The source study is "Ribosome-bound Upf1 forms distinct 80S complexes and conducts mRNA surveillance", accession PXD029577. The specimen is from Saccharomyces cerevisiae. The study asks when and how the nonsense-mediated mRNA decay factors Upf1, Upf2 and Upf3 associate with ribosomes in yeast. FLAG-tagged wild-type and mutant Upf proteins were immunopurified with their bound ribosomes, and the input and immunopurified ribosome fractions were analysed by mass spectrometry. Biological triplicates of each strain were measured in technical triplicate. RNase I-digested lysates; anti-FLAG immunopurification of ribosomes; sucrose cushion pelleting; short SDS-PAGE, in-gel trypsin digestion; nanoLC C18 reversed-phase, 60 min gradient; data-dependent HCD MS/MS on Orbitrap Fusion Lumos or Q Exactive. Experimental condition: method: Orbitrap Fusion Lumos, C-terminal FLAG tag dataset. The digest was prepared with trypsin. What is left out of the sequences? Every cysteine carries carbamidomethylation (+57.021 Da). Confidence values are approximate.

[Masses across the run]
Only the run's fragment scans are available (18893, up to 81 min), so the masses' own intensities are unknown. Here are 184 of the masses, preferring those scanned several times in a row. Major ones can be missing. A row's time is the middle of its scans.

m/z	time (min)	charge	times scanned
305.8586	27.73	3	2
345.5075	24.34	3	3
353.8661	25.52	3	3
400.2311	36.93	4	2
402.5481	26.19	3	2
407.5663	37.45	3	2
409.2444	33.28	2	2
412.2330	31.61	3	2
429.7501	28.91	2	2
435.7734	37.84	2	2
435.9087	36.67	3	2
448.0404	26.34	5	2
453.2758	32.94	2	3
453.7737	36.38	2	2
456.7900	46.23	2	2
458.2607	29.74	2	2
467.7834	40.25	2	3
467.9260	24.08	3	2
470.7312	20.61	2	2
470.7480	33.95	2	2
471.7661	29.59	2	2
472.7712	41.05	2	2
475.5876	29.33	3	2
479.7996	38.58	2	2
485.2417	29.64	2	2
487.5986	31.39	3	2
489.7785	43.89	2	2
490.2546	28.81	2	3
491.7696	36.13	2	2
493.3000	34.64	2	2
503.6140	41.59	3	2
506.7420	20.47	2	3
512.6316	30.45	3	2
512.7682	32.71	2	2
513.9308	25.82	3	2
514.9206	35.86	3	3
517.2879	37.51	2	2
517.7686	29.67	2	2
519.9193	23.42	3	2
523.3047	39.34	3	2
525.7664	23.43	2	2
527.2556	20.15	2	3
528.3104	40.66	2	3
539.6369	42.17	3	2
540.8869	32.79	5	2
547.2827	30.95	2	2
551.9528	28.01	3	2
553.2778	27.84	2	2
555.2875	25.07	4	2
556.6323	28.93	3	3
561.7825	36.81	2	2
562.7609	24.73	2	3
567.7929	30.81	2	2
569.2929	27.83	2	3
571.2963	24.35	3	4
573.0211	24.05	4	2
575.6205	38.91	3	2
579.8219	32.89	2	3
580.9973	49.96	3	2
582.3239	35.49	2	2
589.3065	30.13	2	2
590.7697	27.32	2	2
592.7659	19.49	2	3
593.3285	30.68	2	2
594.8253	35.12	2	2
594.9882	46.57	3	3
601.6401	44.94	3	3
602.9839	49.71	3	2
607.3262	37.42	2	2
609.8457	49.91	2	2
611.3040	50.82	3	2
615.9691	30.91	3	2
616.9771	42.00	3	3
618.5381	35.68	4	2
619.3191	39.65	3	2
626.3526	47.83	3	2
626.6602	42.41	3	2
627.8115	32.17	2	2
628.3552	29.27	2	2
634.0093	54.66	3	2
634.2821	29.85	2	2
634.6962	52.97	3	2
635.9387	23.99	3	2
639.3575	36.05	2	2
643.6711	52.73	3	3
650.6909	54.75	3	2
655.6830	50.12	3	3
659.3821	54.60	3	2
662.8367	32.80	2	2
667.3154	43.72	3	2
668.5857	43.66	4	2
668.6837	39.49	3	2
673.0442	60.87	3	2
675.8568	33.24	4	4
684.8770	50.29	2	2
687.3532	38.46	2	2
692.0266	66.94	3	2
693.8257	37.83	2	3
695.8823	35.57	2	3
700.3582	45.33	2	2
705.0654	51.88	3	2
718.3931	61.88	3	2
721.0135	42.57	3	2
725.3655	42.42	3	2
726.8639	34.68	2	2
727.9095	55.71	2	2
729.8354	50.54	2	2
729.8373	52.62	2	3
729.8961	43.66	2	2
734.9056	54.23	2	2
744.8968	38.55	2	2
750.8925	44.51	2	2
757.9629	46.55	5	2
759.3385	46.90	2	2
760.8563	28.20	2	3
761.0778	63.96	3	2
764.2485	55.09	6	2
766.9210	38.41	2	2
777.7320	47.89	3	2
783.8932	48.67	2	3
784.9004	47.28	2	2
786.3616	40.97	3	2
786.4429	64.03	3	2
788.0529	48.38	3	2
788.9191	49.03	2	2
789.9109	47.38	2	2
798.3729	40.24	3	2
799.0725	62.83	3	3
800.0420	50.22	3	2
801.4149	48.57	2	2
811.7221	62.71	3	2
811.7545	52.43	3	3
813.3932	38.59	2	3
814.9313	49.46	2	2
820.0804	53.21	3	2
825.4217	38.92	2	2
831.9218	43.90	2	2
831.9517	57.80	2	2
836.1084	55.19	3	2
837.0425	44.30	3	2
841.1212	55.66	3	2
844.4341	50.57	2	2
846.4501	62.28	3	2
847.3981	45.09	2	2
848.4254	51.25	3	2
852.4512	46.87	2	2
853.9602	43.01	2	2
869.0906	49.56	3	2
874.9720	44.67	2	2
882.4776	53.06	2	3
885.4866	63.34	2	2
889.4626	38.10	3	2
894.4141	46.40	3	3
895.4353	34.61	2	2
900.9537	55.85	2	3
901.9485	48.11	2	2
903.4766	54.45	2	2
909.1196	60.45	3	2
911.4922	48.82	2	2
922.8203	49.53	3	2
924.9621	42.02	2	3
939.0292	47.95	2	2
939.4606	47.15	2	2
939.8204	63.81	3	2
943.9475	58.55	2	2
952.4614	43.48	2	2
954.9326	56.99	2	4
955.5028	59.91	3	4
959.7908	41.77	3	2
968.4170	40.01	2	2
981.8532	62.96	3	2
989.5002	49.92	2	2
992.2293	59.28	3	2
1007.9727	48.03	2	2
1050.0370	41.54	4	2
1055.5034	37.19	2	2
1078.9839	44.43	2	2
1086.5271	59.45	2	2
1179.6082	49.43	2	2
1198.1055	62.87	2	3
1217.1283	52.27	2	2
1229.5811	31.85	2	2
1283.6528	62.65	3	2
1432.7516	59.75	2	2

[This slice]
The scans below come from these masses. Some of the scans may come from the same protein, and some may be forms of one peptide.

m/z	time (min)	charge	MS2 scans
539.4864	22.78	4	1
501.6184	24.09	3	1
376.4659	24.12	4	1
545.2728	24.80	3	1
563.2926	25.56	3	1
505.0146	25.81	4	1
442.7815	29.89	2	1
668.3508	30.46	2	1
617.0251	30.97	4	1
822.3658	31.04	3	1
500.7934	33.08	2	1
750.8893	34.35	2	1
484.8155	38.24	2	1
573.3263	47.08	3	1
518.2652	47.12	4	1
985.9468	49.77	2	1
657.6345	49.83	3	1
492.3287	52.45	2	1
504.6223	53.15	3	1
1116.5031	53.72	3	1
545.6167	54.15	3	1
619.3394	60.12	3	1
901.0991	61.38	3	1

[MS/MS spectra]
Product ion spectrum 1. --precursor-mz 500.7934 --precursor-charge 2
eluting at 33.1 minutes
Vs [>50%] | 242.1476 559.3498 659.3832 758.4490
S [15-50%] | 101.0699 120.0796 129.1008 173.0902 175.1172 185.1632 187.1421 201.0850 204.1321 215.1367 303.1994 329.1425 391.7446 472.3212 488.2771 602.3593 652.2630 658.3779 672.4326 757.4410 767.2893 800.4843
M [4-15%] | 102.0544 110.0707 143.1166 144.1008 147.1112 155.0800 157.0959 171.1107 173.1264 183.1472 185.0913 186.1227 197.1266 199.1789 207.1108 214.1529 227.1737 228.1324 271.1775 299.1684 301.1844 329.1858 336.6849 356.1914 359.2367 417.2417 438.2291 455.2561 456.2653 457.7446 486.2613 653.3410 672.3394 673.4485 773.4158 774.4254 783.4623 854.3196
Assignment: AEQISLAIR, probability 99%
Peaks accounted for:
y1: 175.12
y3: 359.24
y4: 472.32
y5: 559.35
y6: 672.43
y7: 800.48
b2: 201.09
b3: 329.14
y7-NH3: 783.46
y7-H2O++: 391.74
y8-H2O++: 456.27
a2: 173.09
Imm-Q: 101.07
Imm-E: 102.05

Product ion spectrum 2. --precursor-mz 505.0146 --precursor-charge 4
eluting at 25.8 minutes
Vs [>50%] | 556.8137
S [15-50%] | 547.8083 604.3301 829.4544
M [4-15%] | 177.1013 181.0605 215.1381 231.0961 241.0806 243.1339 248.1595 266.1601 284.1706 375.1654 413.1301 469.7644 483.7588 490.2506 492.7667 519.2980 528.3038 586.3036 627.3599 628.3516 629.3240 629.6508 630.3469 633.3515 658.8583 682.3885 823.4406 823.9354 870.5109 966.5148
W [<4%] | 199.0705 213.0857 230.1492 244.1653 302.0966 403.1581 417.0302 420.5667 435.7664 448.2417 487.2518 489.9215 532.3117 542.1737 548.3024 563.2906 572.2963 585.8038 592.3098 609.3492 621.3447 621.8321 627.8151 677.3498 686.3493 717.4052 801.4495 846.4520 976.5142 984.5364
Assignment: IEEGDELKKEEIVGAETK, probability 90%
Peaks accounted for:
y2: 248.16
y4: 448.24
y6: 604.33
y7: 717.41
y8: 846.45
y15++: 823.44
y16+++: 592.31
b2: 243.13
b10++: 586.30
y2-H2O: 230.15
y5-H2O: 487.25
a2: 215.14
y15++ iso1: 823.94

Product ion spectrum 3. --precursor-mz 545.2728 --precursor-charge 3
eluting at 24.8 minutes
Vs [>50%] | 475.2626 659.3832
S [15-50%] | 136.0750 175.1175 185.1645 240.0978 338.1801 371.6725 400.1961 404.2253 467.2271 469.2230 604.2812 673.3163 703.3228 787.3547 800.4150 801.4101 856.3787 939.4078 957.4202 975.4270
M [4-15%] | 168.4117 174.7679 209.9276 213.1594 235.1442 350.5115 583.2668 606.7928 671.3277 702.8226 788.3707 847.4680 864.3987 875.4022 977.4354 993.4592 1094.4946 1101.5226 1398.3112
Assignment: IVQQATEM[Oxidation]LHEYR, probability 99%
Peaks accounted for:
y1: 175.12
y2: 338.18
y3: 467.23
y4: 604.28
y6: 864.40
y8: 1094.49
y9++: 583.27
b2: 213.16
y7-H2O: 975.43
y9-CH4SO: 1101.52
y11-NH3++: 702.82
a2: 185.16
Imm-Y: 136.08
y11-NH3++ iso1: 703.32

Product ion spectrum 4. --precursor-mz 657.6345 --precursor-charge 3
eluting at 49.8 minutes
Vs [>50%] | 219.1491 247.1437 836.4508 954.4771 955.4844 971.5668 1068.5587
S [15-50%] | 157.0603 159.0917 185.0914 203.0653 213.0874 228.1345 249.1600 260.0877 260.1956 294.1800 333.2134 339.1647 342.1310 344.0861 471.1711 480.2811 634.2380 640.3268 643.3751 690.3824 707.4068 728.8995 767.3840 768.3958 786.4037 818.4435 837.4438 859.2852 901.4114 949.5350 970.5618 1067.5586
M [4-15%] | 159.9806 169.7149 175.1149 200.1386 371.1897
Assignment: SDGEPDEEYIEQVFSVK, probability 99%
Peaks accounted for:
y3: 333.21
y4: 480.28
y6: 707.41
y7: 836.45
y8: 949.54
b2: 203.07
b3: 260.09
y6-NH3: 690.38
y7-H2O: 818.44
int EPD: 342.13
int IEQ: 371.19
int EPDE: 471.17
int PDEEY: 634.24

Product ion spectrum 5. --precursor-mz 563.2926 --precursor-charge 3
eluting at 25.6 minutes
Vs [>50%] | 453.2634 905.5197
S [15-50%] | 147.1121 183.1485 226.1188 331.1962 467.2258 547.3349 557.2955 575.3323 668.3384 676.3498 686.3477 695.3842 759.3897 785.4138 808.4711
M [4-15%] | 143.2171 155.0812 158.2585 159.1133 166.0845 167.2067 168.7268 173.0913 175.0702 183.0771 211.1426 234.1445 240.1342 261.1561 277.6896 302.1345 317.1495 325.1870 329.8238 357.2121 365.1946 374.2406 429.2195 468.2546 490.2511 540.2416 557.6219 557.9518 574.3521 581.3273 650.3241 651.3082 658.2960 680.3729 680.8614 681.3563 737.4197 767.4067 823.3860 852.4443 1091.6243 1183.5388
Assignment: EAQKLEHDYSILNK, probability 99%
Peaks accounted for:
y1: 147.11
y2: 261.16
y3: 374.24
y5: 574.35
y6: 737.42
y7: 852.44
y11++: 680.37
y3-NH3: 357.21
b2-H2O: 183.08
b6-H2O: 681.36
b8-H2O++: 467.23
b10-H2O: 1183.54
a2: 173.09
precursor-H2O+++: 557.30
precursor-NH3+++: 557.62
precursor-NH3+++ iso1: 557.95
Likely co-fragmented peptide: SDVM[Oxidation]SVDIDK/2 at m/z 562.76, with b3 302.13, y4 490.25, y6 676.35, y7 823.39

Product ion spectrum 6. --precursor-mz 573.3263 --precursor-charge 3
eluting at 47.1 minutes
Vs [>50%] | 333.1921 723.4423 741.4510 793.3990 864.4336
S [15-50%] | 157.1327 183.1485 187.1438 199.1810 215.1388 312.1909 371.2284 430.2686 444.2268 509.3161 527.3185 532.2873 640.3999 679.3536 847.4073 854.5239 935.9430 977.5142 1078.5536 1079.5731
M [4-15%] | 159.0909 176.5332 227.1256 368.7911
Assignment: SKLTPITIANFAQWK, probability 99%
Peaks accounted for:
y2: 333.19
y4: 532.29
y5: 679.35
y6: 793.40
y7: 864.43
y8: 977.51
y9: 1078.55
b4: 430.27
b5: 527.32
b6: 640.40
b7: 741.45
b7++: 371.23
b8: 854.52
y3-NH3: 444.23
y7-NH3: 847.41
b3-NH3: 312.19
b7-H2O: 723.44
int LT-CO: 187.14
int LT: 215.14
Imm-W: 159.09

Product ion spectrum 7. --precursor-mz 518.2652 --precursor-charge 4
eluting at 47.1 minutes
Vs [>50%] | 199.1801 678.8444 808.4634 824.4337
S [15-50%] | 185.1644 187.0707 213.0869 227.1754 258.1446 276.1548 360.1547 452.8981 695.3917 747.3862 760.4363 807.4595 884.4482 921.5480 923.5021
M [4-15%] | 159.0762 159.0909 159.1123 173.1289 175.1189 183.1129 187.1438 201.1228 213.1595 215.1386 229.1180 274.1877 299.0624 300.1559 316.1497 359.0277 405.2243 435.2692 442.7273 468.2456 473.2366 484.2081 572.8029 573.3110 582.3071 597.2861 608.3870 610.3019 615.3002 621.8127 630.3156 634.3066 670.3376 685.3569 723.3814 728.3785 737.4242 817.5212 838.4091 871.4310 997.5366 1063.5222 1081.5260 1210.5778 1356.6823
Assignment: GELSVEVPDFLHLDKDEK, probability 99%
Peaks accounted for:
y2: 276.15
y5: 634.31
y6: 747.39
y7: 884.45
y7++: 442.73
y8: 997.54
y9++: 572.80
y10++: 630.32
y11: 1356.68
y11++: 678.84
y11+++: 452.90
y12++: 728.38
b2: 187.07
b3: 300.16
b6: 615.30
y2-H2O: 258.14
y11-NH3++: 670.34
b5-H2O: 468.25
b6-H2O: 597.29
a2: 159.08
int SVE: 316.15
int PDF: 360.15
int PDFL: 473.24
int PDFLH: 610.30
int PDFLHL: 723.38

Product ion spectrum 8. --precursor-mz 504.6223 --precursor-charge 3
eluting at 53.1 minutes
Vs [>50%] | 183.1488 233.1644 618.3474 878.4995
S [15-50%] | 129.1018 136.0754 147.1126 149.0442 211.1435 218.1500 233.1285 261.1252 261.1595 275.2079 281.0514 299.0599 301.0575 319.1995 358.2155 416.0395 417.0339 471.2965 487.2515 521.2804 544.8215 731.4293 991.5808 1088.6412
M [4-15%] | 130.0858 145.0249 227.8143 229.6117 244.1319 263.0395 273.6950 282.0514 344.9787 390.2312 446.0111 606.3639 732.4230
Assignment: FLYPIFLLDDKK, probability 99%
Peaks accounted for:
y1: 147.11
y2: 275.21
y3: 390.23
y5: 618.35
y6: 731.43
y7: 878.50
y8: 991.58
y9: 1088.64
y9++: 544.82
b2: 261.16
b4: 521.28
y1-H2O: 129.10
y1-NH3: 130.09
y4-H2O: 487.25
y4-H2O++: 244.13
a2: 233.16
int PI-CO: 183.15
int PI: 211.14
int YP-CO: 233.13
int YP: 261.13
int PIF: 358.22
int PIFL: 471.30
Imm-Y: 136.08

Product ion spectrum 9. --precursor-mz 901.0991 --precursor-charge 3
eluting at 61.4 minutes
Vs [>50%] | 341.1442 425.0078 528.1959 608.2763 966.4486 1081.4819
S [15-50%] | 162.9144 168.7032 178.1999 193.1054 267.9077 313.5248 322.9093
Assignment: NSPAEDDVIIPQDILDCVVTNSMR, probability 60%
Peaks accounted for:
y5: 608.28
y8: 966.45
y9: 1081.48
int PQD: 341.14
int PAEDD: 528.20

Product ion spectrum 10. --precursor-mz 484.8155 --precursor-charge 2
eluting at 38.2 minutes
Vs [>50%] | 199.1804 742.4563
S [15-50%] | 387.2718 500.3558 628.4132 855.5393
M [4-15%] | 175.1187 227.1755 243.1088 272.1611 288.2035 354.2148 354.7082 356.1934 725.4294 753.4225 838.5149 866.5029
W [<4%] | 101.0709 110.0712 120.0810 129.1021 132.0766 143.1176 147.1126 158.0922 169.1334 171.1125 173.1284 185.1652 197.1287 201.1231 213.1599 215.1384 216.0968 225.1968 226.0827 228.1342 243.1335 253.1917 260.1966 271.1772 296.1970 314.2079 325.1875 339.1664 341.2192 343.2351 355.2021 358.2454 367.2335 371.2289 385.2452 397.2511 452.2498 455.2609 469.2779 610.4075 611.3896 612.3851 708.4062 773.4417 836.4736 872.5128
Assignment: LLNQLVLR, probability 99%
Peaks accounted for:
y1: 175.12
y2: 288.20
y3: 387.27
y4: 500.36
y5: 628.41
y6: 742.46
y7: 855.54
b2: 227.18
b3: 341.22
b4: 469.28
y1-NH3: 158.09
y2-NH3: 271.18
y5-NH3: 611.39
y6-NH3: 725.43
y7-NH3: 838.51
b4-NH3: 452.25
a2: 199.18
int LV-CO: 185.17
int LV: 213.16
int LN: 228.13
int NQ: 243.11
int LNQ: 356.19
int NQLV: 455.26
Imm-Q: 101.07

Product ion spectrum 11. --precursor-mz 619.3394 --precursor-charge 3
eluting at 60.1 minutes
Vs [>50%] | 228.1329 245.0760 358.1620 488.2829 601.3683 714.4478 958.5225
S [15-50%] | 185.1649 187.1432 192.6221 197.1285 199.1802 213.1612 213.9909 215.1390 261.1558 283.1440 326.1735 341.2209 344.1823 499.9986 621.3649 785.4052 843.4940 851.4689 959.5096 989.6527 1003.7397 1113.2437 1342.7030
Assignment: ITELQAEIDELININK, probability 99%
Peaks accounted for:
y2: 261.16
y4: 488.28
y5: 601.37
y6: 714.45
y7: 843.49
y8: 958.52
b2: 215.14
b3: 344.18
b7: 785.41
b2-H2O: 197.13
b3-H2O: 326.17
a2: 187.14
int IN: 228.13
int DE: 245.08
int LIN: 341.22
int EID: 358.16

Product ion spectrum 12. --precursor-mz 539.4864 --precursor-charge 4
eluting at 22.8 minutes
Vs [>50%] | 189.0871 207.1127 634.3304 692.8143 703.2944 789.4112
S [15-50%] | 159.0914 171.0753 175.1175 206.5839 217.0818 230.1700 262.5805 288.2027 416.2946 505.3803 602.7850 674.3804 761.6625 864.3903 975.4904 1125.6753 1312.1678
Assignment: SEKENDTM[Oxidation]DNWDEEKLR, probability 99%
Peaks accounted for:
y1: 175.12
y2: 288.20
y3: 416.29
y5: 674.38
y6: 789.41
y7: 975.49
y9++: 602.79
b2: 217.08
b6: 703.29
a2: 189.09
Imm-W: 159.09

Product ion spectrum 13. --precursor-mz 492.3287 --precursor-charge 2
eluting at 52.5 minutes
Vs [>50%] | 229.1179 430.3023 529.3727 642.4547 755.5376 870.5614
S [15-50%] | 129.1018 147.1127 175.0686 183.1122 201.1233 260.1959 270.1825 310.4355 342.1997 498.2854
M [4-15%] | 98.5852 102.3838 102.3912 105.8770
Assignment: IDLLVGILK, probability 99%
Peaks accounted for:
y1: 147.11
y2: 260.20
y4: 430.30
y5: 529.37
y6: 642.45
y7: 755.54
y8: 870.56
b2: 229.12
b3: 342.20
y1-H2O: 129.10
a2: 201.12
int LVG: 270.18

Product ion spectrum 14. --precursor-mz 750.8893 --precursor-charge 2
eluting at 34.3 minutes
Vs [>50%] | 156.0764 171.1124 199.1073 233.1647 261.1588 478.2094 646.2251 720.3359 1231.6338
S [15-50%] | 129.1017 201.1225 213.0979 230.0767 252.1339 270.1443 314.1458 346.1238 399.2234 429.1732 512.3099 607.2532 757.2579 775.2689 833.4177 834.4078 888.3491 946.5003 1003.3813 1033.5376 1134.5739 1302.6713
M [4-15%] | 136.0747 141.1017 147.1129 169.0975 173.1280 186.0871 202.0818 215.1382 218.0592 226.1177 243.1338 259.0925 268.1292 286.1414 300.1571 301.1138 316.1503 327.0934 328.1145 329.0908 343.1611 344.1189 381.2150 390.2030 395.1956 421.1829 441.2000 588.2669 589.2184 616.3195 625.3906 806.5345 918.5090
Assignment: TPAPTSLIIEGCNK, probability 99%
Peaks accounted for:
y1: 147.11
y2: 261.16
y3: 421.18
y4: 478.21
y5: 607.25
y6: 720.34
y7: 833.42
y8: 946.50
y9: 1033.54
y10: 1134.57
y11: 1231.63
y11++: 616.32
y12: 1302.67
b2: 199.11
b3: 270.14
y1-H2O: 129.10
b3-H2O: 252.13
a2: 171.11
int PA-CO: 141.10
int PA: 169.10
int SL-CO: 173.13
int SL: 201.12
int IE-CO: 215.14
int GC: 218.06
int IE: 243.13
int PTS-H2O: 268.13
int PTS: 286.14
int IEG: 300.16
int PTSL: 399.22
int PTSLI: 512.31
int PTSLII: 625.39

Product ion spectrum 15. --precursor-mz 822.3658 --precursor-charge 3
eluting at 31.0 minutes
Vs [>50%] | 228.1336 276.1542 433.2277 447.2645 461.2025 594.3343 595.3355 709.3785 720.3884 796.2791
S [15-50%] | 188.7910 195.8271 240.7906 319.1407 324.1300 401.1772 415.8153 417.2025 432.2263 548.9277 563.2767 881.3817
Assignment: ADHQDDGGIKDYGDGSNPTFDIK, probability 60%
Peaks accounted for:
y6: 720.39
b3: 324.13
b8: 796.28

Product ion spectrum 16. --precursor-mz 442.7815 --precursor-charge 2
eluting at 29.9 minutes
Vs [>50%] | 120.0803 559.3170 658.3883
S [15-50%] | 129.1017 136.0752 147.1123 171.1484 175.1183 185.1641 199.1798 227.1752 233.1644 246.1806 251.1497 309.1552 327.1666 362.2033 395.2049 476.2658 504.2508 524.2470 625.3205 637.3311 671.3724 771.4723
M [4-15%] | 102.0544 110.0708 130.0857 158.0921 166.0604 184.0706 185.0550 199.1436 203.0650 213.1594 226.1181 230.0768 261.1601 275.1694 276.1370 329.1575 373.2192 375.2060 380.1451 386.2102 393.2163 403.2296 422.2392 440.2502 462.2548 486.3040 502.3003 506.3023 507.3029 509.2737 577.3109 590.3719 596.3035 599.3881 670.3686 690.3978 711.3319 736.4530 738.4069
Assignment: ILVGVVER, probability 99%
Peaks accounted for:
y1: 175.12
y3: 403.23
y4: 502.30
y5: 559.32
y6: 658.39
y7: 771.47
b2: 227.18
y1-NH3: 158.09
a2: 199.18
Imm-E: 102.05

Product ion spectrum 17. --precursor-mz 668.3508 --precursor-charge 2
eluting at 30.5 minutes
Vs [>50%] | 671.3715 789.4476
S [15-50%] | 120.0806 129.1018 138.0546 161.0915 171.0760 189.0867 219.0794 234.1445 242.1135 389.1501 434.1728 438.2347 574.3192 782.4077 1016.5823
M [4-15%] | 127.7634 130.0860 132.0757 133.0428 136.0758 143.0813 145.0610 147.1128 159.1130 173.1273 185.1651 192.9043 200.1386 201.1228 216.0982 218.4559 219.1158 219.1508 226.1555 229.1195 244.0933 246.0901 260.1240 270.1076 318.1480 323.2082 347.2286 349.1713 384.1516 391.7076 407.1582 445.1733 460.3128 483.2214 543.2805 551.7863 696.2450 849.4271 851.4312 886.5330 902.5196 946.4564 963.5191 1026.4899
Assignment: TSMNISQNITVK, probability 99%
Peaks accounted for:
y1: 147.11
y3: 347.23
y4: 460.31
y7: 789.45
y8: 902.52
y9: 1016.58
b2: 189.09
b4: 434.17
y1-H2O: 129.10
y1-NH3: 130.09
b2-H2O: 171.08
a2: 161.09

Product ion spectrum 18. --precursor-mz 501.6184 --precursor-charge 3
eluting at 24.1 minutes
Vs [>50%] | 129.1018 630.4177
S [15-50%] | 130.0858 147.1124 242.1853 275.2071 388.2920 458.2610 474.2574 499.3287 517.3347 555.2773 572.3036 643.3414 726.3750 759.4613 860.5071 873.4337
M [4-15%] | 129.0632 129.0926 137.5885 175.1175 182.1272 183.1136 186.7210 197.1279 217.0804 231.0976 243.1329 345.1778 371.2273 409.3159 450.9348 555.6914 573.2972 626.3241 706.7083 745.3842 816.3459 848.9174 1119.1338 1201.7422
Assignment: KSELNATEIELKK, probability 99%
Peaks accounted for:
y1: 147.11
y2: 275.21
y3: 388.29
y4: 517.33
y5: 630.42
y6: 759.46
y7: 860.51
b3: 345.18
b4: 458.26
b5: 572.30
b6: 643.34
b8: 873.43
y1-H2O: 129.10
y1-NH3: 130.09
y4-H2O: 499.33
y6-H2O++: 371.23
b5-NH3: 555.28
b7-H2O: 726.38
int SE: 217.08
int TE: 231.10
int LK: 242.19
int EL: 243.13

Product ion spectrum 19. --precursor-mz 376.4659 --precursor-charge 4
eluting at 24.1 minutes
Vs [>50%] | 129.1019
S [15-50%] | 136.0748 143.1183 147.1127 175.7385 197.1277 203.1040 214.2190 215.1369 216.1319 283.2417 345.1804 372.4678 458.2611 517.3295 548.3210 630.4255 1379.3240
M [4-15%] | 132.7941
The same neutral mass as scan 18, in a different charge state and at about the same time. Shared peaks include that scan's b3, b4, y1, y4 and y5.
Assignment: KSELNATEIELKK, probability 99%
Peaks accounted for:
y1: 147.11
y4: 517.33
y5: 630.43
b2: 216.13
b3: 345.18
b4: 458.26
y1-H2O: 129.10

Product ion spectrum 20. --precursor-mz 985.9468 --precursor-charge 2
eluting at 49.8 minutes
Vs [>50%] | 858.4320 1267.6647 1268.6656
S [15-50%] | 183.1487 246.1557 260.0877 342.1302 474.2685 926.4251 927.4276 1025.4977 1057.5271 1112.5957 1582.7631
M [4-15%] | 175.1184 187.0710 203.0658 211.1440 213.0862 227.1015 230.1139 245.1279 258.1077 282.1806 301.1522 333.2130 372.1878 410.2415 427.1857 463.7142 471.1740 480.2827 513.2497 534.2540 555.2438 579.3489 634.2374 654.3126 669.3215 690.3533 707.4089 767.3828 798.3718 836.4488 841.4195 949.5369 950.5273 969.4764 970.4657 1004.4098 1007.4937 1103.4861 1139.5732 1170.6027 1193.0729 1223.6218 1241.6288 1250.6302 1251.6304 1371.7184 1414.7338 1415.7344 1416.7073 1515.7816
The same neutral mass as scan 4, at another charge and at about the same time. Shared peaks include that scan's b2, b3, y3, y4, y6, y7 and y8.
Assignment: SDGEPDEEYIEQVFSVK, probability 99%
Peaks accounted for:
y3: 333.21
y4: 480.28
y5: 579.35
y6: 707.41
y7: 836.45
y8: 949.54
y9: 1112.60
y10: 1241.63
y13: 1582.76
b2: 203.07
b3: 260.09
y10-H2O: 1223.62

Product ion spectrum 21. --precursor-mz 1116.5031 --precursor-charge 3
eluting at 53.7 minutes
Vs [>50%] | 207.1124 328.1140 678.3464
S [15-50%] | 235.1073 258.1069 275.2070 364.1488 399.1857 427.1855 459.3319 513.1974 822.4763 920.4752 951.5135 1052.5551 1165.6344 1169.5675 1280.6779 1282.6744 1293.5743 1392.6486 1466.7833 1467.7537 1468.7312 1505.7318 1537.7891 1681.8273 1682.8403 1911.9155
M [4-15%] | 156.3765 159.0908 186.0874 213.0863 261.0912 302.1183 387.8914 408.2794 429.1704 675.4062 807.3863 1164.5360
Assignment: SFETDNADMPDDVTQGSAWDLTEFTDALKK, probability 90%
Peaks accounted for:
y2: 275.21
y4: 459.33
y6: 675.41
y7: 822.48
y8: 951.51
y9: 1052.56
y10: 1165.63
y11: 1280.68
y13: 1537.79
y15: 1681.83
b2: 235.11
b3: 364.15
a2: 207.11
int NA: 186.09
int PD: 213.09
int PDD: 328.11
Imm-W: 159.09
y15 iso1: 1682.84

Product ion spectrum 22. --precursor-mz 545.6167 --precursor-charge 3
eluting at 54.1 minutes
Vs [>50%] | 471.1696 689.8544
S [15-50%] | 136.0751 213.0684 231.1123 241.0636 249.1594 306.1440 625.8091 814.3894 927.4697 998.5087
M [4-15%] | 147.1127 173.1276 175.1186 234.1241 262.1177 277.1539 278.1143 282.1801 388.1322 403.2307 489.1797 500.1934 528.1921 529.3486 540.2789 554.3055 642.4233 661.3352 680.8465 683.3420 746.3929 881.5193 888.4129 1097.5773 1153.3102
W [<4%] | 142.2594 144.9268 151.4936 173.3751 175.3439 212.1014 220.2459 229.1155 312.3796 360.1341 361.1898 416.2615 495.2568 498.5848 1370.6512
Assignment: IYNFVALMEHIER, probability 99%
Peaks accounted for:
y1: 175.12
y4: 554.31
y5: 683.34
y6: 814.39
y7: 927.47
y8: 998.51
y9: 1097.58
b2: 277.15
a2: 249.16
int NFV: 361.19
Imm-Y: 136.08

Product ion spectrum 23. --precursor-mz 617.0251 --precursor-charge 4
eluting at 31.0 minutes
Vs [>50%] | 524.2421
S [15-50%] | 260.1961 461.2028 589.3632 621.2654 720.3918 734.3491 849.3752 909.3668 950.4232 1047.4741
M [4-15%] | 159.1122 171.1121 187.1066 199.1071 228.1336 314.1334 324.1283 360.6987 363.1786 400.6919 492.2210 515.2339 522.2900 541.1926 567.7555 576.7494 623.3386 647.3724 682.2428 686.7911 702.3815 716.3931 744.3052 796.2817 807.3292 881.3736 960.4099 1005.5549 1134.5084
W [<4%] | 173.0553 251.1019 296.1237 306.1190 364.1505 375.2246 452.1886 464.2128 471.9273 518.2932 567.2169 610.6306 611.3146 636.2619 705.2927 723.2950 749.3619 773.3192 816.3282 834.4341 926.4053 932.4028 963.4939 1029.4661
Assignment: ADHQDDGGIKDYGDGSNPTFDIK, probability 99%
Peaks accounted for:
y2: 260.20
y3: 375.22
y4: 522.29
y5: 623.34
y6: 720.39
y6++: 360.70
y7: 834.43
b3: 324.13
b4: 452.19
b5: 567.22
b6: 682.24
b8: 796.28
b9: 909.37
b11++: 576.75
b13++: 686.79
b14++: 744.31
b16++: 816.33
y6-H2O: 702.38
b3-H2O: 306.12
b16-H2O++: 807.33
a9: 881.37
int GGI: 228.13
int TFD: 364.15
int PTFD: 461.20
int KDYG: 464.21

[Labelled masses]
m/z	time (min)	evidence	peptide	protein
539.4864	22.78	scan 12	SEKENDTM[Oxidation]DNWDEEKLR	TMA46
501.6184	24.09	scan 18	KSELNATEIELKK	EIS1
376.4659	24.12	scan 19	KSELNATEIELKK	EIS1
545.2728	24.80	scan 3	IVQQATEM[Oxidation]LHEYR	SEC6
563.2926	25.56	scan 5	EAQKLEHDYSILNK	GYP5
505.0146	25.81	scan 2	IEEGDELKKEEIVGAETK	EIS1
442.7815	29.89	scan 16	ILVGVVER	SEC6
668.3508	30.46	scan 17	TSMNISQNITVK	MRPL6
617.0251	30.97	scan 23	ADHQDDGGIKDYGDGSNPTFDIK	TMA46
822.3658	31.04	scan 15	ADHQDDGGIKDYGDGSNPTFDIK (uncertain)	TMA46, if the peptide is right
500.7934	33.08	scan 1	AEQISLAIR	SEC6
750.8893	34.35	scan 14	TPAPTSLIIEGCNK	MRPL6
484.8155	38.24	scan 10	LLNQLVLR	NUP85
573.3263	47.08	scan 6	SKLTPITIANFAQWK	TMA46
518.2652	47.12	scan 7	GELSVEVPDFLHLDKDEK	MRPL6
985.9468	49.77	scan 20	SDGEPDEEYIEQVFSVK	NUP85
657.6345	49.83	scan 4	SDGEPDEEYIEQVFSVK	NUP85
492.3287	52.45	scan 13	IDLLVGILK	SEC6
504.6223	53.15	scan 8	FLYPIFLLDDKK	NUP85
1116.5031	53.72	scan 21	SFETDNADMPDDVTQGSAWDLTEFTDALKK	TMA46
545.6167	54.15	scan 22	IYNFVALMEHIER	SEC6
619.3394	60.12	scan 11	ITELQAEIDELININK	GYP5
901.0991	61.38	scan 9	NSPAEDDVIIPQDILDCVVTNSMR (uncertain)	NUP85, if the peptide is right

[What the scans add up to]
- Scans 1, 3, 13, 16 and 22: 5 peptides of Exocyst complex component SEC6 (SEC6, P32844). These scans cover residues 112-124, 205-213, 487-494, 747-755 and 768-780 of its 805 residues.
- Scans 2, 18 and 19: 2 peptides of Eisosome protein 1 (EIS1, Q05050). These scans cover residues 655-667 and 725-742 of its 843 residues.
- Scans 4, 8, 10 and 20: 3 peptides of Nucleoporin NUP85 (NUP85, P46673). These scans cover residues 215-231, 248-255 and 670-681 of its 744 residues. Scan 9 may belong here too.
- Scans 5 and 11: 2 peptides of GTPase-activating protein GYP5 (GYP5, Q12344). These scans cover residues 754-767 and 850-865 of its 894 residues.
- Scans 6, 12, 21 and 23: 4 peptides of Translation machinery-associated protein 46 (TMA46, Q12000). These scans cover residues 130-146, 236-250 and 285-337 of its 345 residues. Scan 15 may belong here too.
- Scans 7, 14 and 17: 3 peptides of Large ribosomal subunit protein uL6m (MRPL6, P32904). These scans cover residues 48-59, 63-80 and 162-175 of its 214 residues.